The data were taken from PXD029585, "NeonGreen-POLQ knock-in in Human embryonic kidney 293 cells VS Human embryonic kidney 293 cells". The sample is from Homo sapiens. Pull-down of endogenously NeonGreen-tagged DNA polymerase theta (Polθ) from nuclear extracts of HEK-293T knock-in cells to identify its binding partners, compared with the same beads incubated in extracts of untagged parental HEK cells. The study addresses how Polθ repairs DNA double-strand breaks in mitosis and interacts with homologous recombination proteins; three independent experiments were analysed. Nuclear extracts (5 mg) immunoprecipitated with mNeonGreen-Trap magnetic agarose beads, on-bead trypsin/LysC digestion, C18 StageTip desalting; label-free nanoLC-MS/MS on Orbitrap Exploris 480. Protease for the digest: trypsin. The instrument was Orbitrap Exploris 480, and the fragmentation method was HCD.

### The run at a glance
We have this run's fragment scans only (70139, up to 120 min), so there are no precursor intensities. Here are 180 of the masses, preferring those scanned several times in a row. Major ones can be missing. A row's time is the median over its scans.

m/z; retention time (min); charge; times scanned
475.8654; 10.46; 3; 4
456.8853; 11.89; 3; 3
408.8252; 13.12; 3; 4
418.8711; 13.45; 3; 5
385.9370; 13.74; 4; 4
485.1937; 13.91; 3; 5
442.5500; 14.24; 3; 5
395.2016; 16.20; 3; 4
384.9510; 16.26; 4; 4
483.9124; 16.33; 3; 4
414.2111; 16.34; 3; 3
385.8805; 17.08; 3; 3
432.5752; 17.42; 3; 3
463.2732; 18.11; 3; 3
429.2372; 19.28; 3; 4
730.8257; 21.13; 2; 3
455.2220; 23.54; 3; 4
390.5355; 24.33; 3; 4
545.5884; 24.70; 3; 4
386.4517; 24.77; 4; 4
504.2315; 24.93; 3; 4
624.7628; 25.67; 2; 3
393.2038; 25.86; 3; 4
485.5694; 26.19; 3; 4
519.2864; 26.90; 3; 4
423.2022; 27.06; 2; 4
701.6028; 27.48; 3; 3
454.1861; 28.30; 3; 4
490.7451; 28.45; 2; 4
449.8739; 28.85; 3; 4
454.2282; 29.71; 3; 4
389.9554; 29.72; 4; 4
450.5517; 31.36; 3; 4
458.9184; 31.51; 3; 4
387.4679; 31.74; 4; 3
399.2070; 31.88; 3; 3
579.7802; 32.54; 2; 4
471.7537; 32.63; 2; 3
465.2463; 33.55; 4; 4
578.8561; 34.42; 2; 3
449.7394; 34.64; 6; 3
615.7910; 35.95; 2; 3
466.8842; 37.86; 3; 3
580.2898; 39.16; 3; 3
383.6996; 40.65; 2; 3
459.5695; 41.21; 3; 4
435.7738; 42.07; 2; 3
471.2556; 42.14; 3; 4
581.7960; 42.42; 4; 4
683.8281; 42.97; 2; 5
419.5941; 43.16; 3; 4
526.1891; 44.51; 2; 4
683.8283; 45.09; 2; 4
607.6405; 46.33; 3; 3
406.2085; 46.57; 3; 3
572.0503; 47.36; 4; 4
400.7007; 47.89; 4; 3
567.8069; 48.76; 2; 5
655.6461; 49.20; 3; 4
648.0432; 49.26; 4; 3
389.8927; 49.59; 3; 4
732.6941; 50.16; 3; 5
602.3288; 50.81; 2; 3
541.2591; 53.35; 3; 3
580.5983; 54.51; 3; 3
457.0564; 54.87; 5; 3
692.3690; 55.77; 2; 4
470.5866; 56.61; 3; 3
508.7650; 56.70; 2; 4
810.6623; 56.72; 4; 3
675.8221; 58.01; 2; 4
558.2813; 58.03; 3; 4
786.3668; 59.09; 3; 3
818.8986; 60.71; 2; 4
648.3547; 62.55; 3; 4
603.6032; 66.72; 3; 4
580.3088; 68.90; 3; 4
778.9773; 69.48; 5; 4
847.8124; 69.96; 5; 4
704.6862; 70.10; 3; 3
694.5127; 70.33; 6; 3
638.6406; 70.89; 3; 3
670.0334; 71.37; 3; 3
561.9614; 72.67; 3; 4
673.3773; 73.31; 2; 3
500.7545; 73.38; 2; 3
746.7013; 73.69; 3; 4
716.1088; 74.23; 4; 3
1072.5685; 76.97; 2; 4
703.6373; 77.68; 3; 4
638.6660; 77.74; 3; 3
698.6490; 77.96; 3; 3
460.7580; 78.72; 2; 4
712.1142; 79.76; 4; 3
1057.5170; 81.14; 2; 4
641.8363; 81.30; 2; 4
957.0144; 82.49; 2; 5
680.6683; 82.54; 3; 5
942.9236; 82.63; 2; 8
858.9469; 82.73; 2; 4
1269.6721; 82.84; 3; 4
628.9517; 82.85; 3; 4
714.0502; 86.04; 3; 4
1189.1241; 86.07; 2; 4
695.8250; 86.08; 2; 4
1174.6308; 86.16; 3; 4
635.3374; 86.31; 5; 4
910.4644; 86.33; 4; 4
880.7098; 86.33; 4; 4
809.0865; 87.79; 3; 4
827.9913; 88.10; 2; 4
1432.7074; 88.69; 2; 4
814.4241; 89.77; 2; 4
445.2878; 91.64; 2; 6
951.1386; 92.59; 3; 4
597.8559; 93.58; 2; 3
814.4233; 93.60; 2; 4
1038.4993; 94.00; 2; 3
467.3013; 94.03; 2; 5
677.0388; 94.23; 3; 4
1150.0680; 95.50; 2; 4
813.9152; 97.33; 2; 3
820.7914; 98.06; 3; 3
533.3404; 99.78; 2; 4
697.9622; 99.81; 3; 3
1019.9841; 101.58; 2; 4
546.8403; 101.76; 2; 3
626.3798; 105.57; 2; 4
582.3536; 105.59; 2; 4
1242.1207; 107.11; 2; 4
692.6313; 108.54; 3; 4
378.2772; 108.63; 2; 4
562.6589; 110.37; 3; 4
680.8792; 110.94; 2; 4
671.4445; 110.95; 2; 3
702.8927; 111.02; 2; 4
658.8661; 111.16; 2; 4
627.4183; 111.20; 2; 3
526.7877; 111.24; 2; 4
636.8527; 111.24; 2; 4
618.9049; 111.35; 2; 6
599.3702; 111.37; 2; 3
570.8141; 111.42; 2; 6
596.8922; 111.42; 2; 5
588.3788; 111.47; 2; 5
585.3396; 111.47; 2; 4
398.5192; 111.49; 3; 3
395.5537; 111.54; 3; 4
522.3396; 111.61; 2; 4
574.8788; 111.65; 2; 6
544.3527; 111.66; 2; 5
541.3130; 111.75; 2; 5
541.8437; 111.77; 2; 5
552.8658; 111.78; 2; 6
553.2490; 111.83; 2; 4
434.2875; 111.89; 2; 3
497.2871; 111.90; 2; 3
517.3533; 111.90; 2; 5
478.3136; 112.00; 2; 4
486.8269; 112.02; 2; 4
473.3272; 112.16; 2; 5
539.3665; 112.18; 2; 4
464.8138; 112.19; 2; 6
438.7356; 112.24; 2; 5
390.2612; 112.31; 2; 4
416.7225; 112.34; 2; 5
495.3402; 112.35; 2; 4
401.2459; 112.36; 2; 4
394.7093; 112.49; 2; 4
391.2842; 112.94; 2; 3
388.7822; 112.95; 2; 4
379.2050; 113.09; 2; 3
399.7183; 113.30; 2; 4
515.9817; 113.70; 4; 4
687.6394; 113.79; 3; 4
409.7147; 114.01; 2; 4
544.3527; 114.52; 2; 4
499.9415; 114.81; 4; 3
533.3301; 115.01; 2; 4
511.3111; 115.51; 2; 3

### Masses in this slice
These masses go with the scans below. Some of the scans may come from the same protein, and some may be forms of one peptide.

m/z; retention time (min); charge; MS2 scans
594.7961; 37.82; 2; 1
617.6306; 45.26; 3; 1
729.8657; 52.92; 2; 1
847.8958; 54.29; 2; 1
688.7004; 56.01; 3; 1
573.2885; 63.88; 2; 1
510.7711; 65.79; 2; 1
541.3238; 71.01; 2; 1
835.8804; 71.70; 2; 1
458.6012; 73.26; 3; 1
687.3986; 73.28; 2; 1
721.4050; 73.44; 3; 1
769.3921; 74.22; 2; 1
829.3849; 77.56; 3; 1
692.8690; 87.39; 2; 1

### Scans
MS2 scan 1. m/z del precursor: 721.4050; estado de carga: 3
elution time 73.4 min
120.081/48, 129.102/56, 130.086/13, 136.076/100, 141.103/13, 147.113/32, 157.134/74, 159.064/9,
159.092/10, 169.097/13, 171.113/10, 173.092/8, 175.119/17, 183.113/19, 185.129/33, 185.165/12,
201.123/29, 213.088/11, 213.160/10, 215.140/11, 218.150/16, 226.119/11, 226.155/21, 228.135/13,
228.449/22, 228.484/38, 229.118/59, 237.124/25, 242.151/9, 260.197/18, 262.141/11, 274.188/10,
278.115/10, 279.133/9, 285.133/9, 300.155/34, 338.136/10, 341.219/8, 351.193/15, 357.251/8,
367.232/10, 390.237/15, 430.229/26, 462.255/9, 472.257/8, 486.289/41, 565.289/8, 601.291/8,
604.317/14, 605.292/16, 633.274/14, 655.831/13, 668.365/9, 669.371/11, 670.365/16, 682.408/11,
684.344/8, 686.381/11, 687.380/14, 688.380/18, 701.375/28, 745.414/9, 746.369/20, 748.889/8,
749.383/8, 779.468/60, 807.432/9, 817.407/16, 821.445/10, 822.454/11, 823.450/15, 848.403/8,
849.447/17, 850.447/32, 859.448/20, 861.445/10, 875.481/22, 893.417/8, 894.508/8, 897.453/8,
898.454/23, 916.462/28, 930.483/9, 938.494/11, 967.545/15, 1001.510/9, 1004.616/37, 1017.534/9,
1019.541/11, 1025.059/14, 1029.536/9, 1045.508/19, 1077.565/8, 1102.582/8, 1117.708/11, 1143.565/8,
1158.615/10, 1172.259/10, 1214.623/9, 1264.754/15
Best match: LDALSNFHFIPKPPVPEIK (almost certain, 99%)
Ions assigned: immonium F (120.081), y1-H2O (129.102), y1-NH3 (130.086), y1 (147.113), a2 (201.123), b2 (229.118), y2 (260.197), b3 (300.155), y7++ (390.237), y4 (486.289), y6 (682.408), y7 (779.468), y14-NH3++ (823.450), y15++ (875.481), b8 (898.454), y17++ (967.545), y9 (1004.616), y18++ (1025.059), b9 (1045.508), y10 (1117.708), b10 (1158.615), y11 (1264.754)

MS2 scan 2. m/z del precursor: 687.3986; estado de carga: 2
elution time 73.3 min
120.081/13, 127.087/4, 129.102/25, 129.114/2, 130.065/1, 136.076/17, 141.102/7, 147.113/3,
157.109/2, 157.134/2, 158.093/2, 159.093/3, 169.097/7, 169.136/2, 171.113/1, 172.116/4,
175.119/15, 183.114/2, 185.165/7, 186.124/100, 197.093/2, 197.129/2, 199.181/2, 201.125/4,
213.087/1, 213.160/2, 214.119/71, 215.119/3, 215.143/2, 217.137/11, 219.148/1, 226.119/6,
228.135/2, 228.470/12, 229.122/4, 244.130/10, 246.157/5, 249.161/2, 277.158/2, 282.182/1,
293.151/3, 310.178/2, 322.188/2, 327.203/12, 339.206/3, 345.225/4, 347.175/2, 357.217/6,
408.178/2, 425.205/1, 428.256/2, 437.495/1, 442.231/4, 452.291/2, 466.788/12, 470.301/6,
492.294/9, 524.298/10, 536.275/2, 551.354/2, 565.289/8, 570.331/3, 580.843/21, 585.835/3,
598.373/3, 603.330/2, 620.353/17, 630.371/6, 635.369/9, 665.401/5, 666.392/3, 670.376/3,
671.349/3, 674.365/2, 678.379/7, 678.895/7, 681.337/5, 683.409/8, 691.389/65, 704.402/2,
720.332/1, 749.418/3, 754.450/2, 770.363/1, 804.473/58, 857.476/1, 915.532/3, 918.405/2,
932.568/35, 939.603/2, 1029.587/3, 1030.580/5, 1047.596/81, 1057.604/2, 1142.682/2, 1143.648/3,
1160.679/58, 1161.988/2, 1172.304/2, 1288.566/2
Best match: NVIDKLAQFVAR (almost certain, 99%)
Ions assigned: immonium F (120.081), immonium R (129.114), y1-H2O (157.109), y1-NH3 (158.093), int. VA (171.113), y1 (175.119), int. VI-CO (185.165), a2 (186.124), b2-NH3 (197.093), int. VI (213.160), b2 (214.119), int. DK (244.130), y2 (246.157), b3-NH3 (310.178), b3 (327.203), y3 (345.225), int. AQF (347.175), int. IDK (357.217), b4-NH3 (425.205), b4 (442.231), y8++ (466.788), int. IDKL (470.301), y4 (492.294), y9++ (524.298), b5 (570.331), y10++ (580.843), y5-NH3 (603.330), y5 (620.353), b6-H2O (665.401), y6-NH3 (674.365), b6 (683.409), y6 (691.389), b7 (754.450), y7 (804.473), y8 (932.568), y9 (1047.596), y10-NH3 (1143.648), y10 (1160.679)

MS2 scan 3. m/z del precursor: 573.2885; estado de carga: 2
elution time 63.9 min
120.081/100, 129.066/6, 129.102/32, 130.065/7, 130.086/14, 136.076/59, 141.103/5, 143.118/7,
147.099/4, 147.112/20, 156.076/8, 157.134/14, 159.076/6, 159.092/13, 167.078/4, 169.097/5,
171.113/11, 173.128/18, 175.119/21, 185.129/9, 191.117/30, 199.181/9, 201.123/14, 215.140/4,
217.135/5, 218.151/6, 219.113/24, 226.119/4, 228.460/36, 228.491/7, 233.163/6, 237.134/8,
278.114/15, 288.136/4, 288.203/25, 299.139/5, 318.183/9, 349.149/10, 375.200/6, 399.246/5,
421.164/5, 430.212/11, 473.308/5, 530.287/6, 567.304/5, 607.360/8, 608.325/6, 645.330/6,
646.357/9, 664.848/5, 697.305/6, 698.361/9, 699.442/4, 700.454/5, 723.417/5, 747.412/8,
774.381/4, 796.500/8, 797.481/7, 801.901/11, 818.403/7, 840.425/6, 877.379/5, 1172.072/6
Best match: unidentified

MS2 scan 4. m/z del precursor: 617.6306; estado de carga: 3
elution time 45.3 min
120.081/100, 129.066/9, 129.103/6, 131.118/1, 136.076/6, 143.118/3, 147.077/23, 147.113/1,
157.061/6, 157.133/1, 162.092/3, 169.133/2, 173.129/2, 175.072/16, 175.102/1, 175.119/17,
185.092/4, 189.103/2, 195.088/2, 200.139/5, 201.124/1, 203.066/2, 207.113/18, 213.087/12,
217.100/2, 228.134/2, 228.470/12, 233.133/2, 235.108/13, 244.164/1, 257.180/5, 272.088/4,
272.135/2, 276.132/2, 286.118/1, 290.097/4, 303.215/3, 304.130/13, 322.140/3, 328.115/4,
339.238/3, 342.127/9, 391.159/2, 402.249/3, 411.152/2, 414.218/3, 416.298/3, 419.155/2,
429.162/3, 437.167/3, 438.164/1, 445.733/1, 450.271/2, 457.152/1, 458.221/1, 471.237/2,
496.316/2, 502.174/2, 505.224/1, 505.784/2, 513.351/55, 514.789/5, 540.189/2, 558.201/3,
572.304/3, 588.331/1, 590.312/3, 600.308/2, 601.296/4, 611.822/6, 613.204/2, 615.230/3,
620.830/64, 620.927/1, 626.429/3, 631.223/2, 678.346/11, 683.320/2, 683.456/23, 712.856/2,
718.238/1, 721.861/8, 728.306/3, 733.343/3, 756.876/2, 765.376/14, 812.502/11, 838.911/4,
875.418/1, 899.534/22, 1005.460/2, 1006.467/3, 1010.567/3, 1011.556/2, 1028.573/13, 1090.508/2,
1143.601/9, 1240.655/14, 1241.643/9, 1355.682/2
Best match: SSFSSDPDESEGIPLKR (almost certain, 99%)
Ions assigned: immonium F (120.081), a2 (147.077), b2-H2O (157.061), b2 (175.072), y1 (175.119), int. DP-CO (185.092), y3-NH3++ (200.139), int. SD (203.066), int. SF-CO (207.113), int. DP (213.087), int. SF-H2O (217.100), int. SF (235.108), y4++ (257.180), int. SSD-H2O (272.088), int. SSD (290.097), y2 (303.215), b3-H2O (304.130), b3 (322.140), int. DPD (328.115), int. PLK (339.238), int. PDE (342.127), b4-H2O (391.159), y3 (416.298), int. PDES (429.162), int. FSSD (437.167), y8++ (450.271), y9-H2O++ (505.784), y4 (513.351), y9++ (514.789), int. PDESE (558.201), y10++ (572.304), y11-H2O++ (611.822), int. PDESEG (615.230), y11++ (620.830), y5 (626.429), y12++ (678.346), y6 (683.456), y13-H2O++ (712.856), y13++ (721.861), y14++ (765.376), y7 (812.502), y15++ (838.911), y8 (899.534), y9-H2O (1010.567), y9-NH3 (1011.556), y9 (1028.573), y10 (1143.601), y11 (1240.655), y12 (1355.682)

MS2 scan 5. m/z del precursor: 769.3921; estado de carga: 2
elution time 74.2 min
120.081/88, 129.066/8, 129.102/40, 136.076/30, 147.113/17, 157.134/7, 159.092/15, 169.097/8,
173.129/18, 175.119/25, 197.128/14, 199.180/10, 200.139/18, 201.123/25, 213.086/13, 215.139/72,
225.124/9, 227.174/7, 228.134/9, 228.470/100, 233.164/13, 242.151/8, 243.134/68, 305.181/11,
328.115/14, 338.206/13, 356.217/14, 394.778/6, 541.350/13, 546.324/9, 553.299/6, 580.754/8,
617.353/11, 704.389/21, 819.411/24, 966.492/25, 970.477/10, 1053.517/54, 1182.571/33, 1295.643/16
Best match: ELLESFDSALQSAK (almost certain, 99%)
Ions assigned: immonium F (120.081), y1-H2O (129.102), y1 (147.113), int. LL-CO (199.180), y2-H2O (200.139), y2-NH3 (201.123), a2 (215.139), b2-H2O (225.124), int. LL (227.174), int. LQ (242.151), b2 (243.134), y3 (305.181), b3-H2O (338.206), b3 (356.217), y5 (546.324), y6 (617.353), y7 (704.389), y8 (819.411), y9 (966.492), y10 (1053.517), y11 (1182.571), y12 (1295.643)

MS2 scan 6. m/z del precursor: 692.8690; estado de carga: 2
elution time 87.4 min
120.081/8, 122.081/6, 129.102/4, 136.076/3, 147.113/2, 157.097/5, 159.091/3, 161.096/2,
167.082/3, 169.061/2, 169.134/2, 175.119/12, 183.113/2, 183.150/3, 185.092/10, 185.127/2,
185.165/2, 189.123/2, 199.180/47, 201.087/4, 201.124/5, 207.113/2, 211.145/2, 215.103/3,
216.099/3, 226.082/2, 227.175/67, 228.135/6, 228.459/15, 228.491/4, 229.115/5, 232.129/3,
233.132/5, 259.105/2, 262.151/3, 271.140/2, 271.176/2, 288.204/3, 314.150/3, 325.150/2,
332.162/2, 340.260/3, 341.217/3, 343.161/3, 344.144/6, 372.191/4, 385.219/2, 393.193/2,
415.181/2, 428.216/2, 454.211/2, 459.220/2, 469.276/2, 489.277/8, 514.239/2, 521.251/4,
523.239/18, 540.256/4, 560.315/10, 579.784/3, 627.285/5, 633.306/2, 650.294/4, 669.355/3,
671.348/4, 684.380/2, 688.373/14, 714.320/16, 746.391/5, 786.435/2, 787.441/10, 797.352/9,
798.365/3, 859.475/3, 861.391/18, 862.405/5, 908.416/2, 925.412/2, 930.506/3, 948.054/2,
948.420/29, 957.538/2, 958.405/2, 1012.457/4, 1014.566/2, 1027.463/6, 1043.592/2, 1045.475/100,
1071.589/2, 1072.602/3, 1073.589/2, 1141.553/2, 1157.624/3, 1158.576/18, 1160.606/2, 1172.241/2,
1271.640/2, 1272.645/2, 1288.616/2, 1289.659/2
Best match: ILLPSFSSFMSR (almost certain, 99%)
Ions assigned: immonium F (120.081), int. PS-CO (157.097), int. PS-H2O (167.082), y1 (175.119), int. LP-CO (183.150), int. PS (185.092), a2 (199.180), int. LP (211.145), b2 (227.175), y2 (262.151), int. PSF-H2O (314.150), int. PSF (332.162), b3 (340.260), y3 (393.193), y9-H2O++ (514.239), y9++ (523.239), y4 (540.256), y10++ (579.784), y5 (627.285), y6 (714.320), y7 (861.391), y8 (948.420), y9-H2O (1027.463), y9 (1045.475), y10 (1158.576), y11 (1271.640), y11 isotope (1272.645)

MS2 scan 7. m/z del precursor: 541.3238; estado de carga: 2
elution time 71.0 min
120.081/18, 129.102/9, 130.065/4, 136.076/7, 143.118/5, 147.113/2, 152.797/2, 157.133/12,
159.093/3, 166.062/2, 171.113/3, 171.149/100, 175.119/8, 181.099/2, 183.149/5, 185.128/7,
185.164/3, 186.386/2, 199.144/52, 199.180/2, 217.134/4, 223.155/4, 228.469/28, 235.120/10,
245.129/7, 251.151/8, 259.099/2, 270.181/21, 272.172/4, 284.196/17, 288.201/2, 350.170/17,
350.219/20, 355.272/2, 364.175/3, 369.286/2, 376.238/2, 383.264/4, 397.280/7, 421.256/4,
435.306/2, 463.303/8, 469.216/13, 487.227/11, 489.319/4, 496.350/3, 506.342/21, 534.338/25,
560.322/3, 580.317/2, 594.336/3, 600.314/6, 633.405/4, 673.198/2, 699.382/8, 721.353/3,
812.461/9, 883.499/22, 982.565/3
Best match: VVAIVLHPFS (almost certain, 99%)
Ions assigned: immonium F (120.081), int. VA-CO (143.118), int. AI-CO (157.133), int. VA (171.113), a2 (171.149), int. AI (185.128), b2 (199.144), int. PF-CO (217.134), int. LH-CO (223.155), int. HP (235.120), int. PF (245.129), int. LH (251.151), b3 (270.181), int. VAI (284.196), y3 (350.170), int. VLH (350.219), a4 (355.272), b4 (383.264), int. AIVL (397.280), int. IVLH (463.303), y4-H2O (469.216), y4 (487.227), y5 (600.314), y6 (699.382), y7 (812.461), y8 (883.499), y9 (982.565)

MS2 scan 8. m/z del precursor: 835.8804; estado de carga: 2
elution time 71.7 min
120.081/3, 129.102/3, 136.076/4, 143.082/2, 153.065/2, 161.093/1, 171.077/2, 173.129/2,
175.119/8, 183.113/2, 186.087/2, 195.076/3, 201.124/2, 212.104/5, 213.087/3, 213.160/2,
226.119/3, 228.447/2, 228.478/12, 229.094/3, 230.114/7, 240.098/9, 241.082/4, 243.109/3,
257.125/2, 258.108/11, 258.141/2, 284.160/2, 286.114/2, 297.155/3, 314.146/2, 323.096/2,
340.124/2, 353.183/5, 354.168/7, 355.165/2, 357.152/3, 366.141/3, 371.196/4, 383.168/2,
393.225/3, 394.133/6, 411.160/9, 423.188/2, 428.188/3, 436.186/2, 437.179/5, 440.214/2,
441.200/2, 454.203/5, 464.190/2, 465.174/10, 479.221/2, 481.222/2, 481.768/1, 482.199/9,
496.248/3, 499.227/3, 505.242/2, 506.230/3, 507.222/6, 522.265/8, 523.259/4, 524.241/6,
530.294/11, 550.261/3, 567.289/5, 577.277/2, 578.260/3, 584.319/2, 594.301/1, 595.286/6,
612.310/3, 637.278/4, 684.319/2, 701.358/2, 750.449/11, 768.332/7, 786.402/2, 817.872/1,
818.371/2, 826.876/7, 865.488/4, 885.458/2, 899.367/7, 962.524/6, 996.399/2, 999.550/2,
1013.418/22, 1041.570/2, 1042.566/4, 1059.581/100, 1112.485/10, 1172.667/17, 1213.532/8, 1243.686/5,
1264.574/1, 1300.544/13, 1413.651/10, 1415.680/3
Best match: QELSTVNMMDEFAR (almost certain, 99%)
Ions assigned: immonium F (120.081), y1 (175.119), a2 (230.114), b2-H2O (240.098), b2-NH3 (241.082), b2 (258.108), b3-H2O (353.183), b3-NH3 (354.168), b3 (371.196), y3 (393.225), b4-H2O (440.214), b4-NH3 (441.200), y4-NH3 (505.242), y4 (522.265), y6 (768.332), prec-H2O++ (826.876), y7 (899.367), y8-NH3 (996.399), y8 (1013.418), y9 (1112.485), y10 (1213.532), y12 (1413.651)
Further peaks fit a co-eluting peptide: AANNGALPPDLSYIVR (2+, m/z 835.95): b2 (143.082), b3 (257.125), b5 (428.188), b6 (499.227), b7 (612.310), y6 (750.449), y8 (962.524), y9 (1059.581), y10 (1172.667)

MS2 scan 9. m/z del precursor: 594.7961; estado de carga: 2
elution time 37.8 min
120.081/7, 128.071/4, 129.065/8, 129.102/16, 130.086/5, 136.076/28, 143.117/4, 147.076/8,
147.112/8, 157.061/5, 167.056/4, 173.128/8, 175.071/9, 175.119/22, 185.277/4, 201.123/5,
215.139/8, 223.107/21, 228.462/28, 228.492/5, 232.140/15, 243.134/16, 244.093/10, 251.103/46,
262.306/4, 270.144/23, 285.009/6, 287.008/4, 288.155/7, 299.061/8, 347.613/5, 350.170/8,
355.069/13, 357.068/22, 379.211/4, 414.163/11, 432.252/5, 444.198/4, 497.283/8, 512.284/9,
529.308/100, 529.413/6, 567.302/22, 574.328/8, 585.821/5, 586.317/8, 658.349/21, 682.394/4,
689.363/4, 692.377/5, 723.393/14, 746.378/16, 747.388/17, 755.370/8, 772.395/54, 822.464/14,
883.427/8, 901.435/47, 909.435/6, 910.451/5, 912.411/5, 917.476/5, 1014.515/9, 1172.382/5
Best match: SSLENEPSLGR (almost certain, 99%)
Ions assigned: a2 (147.076), b2-H2O (157.061), int. SL-CO (173.128), b2 (175.071), y1 (175.119), int. SL (201.123), int. LE-CO (215.139), y2 (232.140), int. LE (243.134), int. EN (244.093), b3-H2O (270.144), b3 (288.155), y4 (432.252), y5-NH3 (512.284), y5 (529.308), y6 (658.349), y7-NH3 (755.370), y7 (772.395), y8-H2O (883.427), y8 (901.435), y9 (1014.515)

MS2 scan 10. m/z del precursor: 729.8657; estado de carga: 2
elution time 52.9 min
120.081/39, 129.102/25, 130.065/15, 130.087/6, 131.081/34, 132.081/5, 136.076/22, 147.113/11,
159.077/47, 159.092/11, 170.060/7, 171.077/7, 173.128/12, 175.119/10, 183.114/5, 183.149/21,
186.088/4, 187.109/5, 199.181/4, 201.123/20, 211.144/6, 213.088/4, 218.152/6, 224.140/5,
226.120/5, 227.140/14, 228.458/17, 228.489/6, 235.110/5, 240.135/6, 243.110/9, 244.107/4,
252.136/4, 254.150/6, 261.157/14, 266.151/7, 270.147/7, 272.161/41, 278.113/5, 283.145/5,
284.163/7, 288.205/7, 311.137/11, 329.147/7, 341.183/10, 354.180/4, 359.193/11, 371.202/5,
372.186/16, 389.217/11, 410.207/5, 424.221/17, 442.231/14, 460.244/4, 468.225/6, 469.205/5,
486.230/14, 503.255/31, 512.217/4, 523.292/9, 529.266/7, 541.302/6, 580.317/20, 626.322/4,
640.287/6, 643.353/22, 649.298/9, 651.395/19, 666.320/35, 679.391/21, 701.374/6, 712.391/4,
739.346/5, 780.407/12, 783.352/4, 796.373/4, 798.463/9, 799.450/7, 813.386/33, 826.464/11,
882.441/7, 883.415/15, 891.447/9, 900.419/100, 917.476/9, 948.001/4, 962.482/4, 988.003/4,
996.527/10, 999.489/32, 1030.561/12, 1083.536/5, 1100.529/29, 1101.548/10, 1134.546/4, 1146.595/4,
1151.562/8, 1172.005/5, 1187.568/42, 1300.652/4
Best match: SALSTVSFYNQNK (almost certain, 99%)
Ions assigned: immonium F (120.081), y1-H2O (129.102), y1-NH3 (130.087), a2 (131.081), immonium Y (136.076), y1 (147.113), b2 (159.077), int. LS-CO (173.128), int. LS-H2O (183.114), int. VS (187.109), int. LS (201.123), int. SF (235.110), int. NQ (243.110), b3-H2O (254.150), y2 (261.157), b3 (272.161), int. YN (278.113), int. FY-CO (283.145), int. FY (311.137), b4-H2O (341.183), b4 (359.193), y3-H2O (371.202), y3-NH3 (372.186), y3 (389.217), b5-H2O (442.231), b5 (460.244), y4-NH3 (486.230), y4 (503.255), int. SFYN (512.217), b6-H2O (541.302), y5-NH3 (649.298), y5 (666.320), y6-NH3 (796.373), y6 (813.386), y7 (900.419), y8 (999.489), y9 (1100.529), y10 (1187.568), y11 (1300.652)

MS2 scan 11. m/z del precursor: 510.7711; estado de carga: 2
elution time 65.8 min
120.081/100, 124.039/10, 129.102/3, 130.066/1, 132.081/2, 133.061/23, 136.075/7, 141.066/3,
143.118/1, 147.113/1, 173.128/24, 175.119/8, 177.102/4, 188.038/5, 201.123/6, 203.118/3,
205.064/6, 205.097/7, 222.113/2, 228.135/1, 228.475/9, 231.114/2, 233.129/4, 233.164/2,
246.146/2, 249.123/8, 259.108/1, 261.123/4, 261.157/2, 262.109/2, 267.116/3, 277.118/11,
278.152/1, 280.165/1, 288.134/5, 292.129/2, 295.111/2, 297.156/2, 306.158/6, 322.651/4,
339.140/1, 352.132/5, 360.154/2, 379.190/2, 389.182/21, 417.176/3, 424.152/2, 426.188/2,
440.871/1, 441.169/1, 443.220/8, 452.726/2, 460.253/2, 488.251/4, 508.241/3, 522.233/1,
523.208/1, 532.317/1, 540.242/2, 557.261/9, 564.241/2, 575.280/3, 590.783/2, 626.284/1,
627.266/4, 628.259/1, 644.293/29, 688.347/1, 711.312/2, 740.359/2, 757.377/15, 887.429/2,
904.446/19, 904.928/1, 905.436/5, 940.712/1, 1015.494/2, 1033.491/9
Best match: no confident match

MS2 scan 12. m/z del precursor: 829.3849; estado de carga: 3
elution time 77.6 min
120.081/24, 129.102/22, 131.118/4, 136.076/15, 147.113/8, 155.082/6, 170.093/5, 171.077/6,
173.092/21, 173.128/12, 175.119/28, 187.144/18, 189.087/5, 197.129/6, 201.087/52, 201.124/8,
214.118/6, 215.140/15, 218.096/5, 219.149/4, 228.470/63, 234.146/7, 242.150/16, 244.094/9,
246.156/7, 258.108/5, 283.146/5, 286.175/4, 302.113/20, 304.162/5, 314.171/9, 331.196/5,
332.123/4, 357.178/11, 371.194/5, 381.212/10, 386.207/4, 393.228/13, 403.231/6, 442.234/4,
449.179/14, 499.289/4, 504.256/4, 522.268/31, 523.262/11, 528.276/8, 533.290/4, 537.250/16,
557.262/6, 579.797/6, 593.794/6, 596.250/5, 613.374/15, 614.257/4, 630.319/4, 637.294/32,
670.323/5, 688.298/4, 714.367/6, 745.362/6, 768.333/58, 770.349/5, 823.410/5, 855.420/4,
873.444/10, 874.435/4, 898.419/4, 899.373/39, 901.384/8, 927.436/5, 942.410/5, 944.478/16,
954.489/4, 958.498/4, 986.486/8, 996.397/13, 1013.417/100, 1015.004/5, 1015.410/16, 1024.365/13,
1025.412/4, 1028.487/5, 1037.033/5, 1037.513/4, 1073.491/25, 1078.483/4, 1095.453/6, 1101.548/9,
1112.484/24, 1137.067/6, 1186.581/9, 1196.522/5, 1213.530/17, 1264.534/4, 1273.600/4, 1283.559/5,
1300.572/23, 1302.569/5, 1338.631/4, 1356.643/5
Against scan 8, the neutral mass is about 815.39 Da heavier. The peaks in common include that scan's y1, y3, y4, y6, y7, y8, y9 and y10. Moved by the same mass: scan 8's b2 to 1073.491 (b9 here), b3 to 1186.581 (b10 here).
Best match: AEIQDMKQELSTVNMMDEFAR (almost certain, 99%)
Ions assigned: immonium F (120.081), int. ST-H2O (171.077), a2 (173.092), int. LS-CO (173.128), y1 (175.119), int. ST (189.087), b2 (201.087), int. LS (201.124), int. VN (214.118), int. IQ (242.150), int. QD (244.094), y2 (246.156), int. QE (258.108), a3 (286.175), b3 (314.171), int. IQD (357.178), int. EIQ (371.194), int. KQE (386.207), y3 (393.228), b4 (442.234), int. KQEL (499.289), y4-H2O (504.256), y4 (522.268), b9++ (537.250), b5 (557.262), b10++ (593.794), y5 (637.294), b6 (688.298), y6 (768.333), y7 (899.373), b8-NH3 (927.436), y8-NH3 (996.397), y8 (1013.417), b9 (1073.491), y18-NH3++ (1078.483), y9-NH3 (1095.453), y9 (1112.484), b10 (1186.581), y10-NH3 (1196.522), y10 (1213.530), b11 (1273.600), y11 (1300.572), b12-H2O (1356.643)

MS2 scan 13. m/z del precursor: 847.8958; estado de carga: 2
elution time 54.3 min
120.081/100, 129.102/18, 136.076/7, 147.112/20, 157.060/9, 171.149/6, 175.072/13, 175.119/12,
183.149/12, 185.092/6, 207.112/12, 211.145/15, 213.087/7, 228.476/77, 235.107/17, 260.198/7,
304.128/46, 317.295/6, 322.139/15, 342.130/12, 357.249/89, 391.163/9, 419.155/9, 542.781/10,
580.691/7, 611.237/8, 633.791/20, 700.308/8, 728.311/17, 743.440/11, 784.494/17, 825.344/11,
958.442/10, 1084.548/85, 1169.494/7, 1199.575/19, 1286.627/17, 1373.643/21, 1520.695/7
Against scan 4, the neutral mass is about 156.09 Da lighter. Recurring here: scan 4's b2 and b3. Shifted by that mass, divided by the ion's charge: scan 4's y3 to 260.198 (y2 here), y4 to 357.249 (y3 here), y8 to 743.440 (y7 here), y11 to 1084.548 (y10 here), y11++ to 542.781 (y10++ here).
Best match: SSFSSDPDESEGIPLK (highly likely, 90%)
Ions assigned: immonium F (120.081), y1-H2O (129.102), y1 (147.112), b2-H2O (157.060), b2 (175.072), int. IP-CO (183.149), int. DP-CO (185.092), int. SF-CO (207.112), int. IP (211.145), int. DP (213.087), int. SF (235.107), y2 (260.198), b3-H2O (304.128), b3 (322.139), int. PDE (342.130), y3 (357.249), b4-H2O (391.163), y10++ (542.781), b6 (611.237), y7 (743.440), y10 (1084.548), y11 (1199.575), y12 (1286.627), y13 (1373.643), y14 (1520.695)

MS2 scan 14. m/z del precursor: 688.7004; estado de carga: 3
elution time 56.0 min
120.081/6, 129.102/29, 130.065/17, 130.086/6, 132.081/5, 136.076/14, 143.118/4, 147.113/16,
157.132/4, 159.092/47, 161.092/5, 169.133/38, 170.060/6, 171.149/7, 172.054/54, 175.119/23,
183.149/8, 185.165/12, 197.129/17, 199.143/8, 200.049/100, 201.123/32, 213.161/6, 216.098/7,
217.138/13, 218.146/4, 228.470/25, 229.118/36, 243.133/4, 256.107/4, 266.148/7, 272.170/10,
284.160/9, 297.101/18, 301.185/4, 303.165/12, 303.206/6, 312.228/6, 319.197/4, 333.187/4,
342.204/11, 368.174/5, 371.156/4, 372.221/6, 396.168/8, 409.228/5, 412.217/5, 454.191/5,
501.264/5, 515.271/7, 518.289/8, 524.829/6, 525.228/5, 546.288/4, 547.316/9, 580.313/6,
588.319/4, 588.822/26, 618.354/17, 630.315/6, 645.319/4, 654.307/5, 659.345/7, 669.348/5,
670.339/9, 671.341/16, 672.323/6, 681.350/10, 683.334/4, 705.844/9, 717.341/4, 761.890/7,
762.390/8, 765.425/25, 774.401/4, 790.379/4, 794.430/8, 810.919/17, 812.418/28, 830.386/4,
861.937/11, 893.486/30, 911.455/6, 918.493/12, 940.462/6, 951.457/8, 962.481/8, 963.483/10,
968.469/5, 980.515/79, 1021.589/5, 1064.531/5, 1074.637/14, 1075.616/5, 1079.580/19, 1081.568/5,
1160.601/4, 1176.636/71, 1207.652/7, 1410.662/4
Best match: VELVTGEEGEKVLYSQGVK (almost certain, 99%)
Ions assigned: y1-H2O (129.102), y1-NH3 (130.086), immonium Y (136.076), y1 (147.113), a2 (201.123), b2 (229.118), y3 (303.206), b3 (342.204), y5-NH3 (501.264), y5 (518.289), y6 (681.350), y14++ (761.890), y14++ isotope (762.390), y7 (794.430), y15++ (812.418), y16++ (861.937), y17++ (918.493), y9 (1021.589), y11 (1207.652)

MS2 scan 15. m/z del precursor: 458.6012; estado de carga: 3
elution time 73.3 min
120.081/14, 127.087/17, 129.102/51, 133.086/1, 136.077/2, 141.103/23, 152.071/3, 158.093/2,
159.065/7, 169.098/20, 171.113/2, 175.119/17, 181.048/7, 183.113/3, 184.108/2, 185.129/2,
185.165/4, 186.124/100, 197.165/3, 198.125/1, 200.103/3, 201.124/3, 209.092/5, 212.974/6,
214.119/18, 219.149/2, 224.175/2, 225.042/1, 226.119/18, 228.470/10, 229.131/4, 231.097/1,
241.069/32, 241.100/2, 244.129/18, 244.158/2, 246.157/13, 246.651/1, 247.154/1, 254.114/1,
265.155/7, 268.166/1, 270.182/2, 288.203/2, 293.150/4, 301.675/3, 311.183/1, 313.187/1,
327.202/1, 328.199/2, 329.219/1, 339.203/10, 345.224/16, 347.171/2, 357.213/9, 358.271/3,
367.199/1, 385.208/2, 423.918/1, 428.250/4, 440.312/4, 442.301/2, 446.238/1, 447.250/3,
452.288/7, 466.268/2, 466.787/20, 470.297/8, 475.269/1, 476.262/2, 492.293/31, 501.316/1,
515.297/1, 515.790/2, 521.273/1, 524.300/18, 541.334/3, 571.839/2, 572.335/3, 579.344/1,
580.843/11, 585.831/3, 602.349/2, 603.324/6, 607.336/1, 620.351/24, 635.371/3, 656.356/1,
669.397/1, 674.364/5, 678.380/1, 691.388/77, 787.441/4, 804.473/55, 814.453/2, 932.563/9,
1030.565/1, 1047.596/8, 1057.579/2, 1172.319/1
Same neutral mass as scan 2, in a different charge state and at about the same time. The peaks in common include that scan's y5, y6, y7, y8, y8++, y9, y9++ and y10++.
Best match: NVIDKLAQFVAR (almost certain, 99%)
Ions assigned: immonium F (120.081), y1-NH3 (158.093), int. VA (171.113), y1 (175.119), int. LA (185.129), a2 (186.124), int. AQ (200.103), b2 (214.119), y2-NH3 (229.131), int. DK (244.129), y2 (246.157), y4++ (246.651), int. LAQ (313.187), b3 (327.202), y3-NH3 (328.199), y3 (345.224), int. AQF (347.171), int. IDK (357.213), int. DKLA (428.250), int. AQFV (446.238), y8++ (466.787), int. IDKL (470.297), y4-NH3 (475.269), y4 (492.293), y9-NH3++ (515.790), y9++ (524.300), y10-H2O++ (571.839), y10-NH3++ (572.335), y10++ (580.843), y5-NH3 (603.324), y5 (620.351), y6-NH3 (674.364), y6 (691.388), y7-NH3 (787.441), y7 (804.473), y8 (932.563), y9-NH3 (1030.565), y9 (1047.596)

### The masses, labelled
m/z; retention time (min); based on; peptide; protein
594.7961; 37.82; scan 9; SSLENEPSLGR; ESCO2
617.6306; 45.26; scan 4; SSFSSDPDESEGIPLKR; MKI67
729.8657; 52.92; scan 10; SALSTVSFYNQNK; ESCO2
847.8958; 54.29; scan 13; SSFSSDPDESEGIPLK; MKI67
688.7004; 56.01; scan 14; VELVTGEEGEKVLYSQGVK; RGPD5 (or a close relative)
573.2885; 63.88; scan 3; unknown; -
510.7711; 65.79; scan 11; unknown; -
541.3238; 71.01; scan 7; VVAIVLHPFS; GET1
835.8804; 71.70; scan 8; QELSTVNMMDEFAR; GET1
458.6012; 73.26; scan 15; NVIDKLAQFVAR; CHERP
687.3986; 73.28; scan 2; NVIDKLAQFVAR; CHERP
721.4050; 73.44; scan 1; LDALSNFHFIPKPPVPEIK; MPHOSPH10
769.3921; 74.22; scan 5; ELLESFDSALQSAK; RGPD5 (or a close relative)
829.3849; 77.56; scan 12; AEIQDMKQELSTVNMMDEFAR; GET1
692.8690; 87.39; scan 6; ILLPSFSSFMSR; GET1

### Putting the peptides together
- Scans 4 and 13: 2 peptides of Isoform Short of Proliferation marker protein Ki-67 (MKI67, P46013-2). These scans cover residues 127-143 of its 2896 residues.
- Scans 5 and 14: 2 peptides of RANBP2-like and GRIP domain-containing protein 5/6 (RGPD5, Q99666). These scans cover residues 257-270 and 1047-1065 of its 1765 residues. Each could also come from a close relative.
- Scans 6, 7, 8 and 12: 4 peptides of Guided entry of tail-anchored proteins factor 1 (GET1, O00258). These scans cover residues 26-37, 51-71 and 165-174 of its 174 residues.
- Scans 9 and 10: 2 peptides of N-acetyltransferase ESCO2 (ESCO2, Q56NI9). These scans cover residues 79-91 and 222-232 of its 601 residues.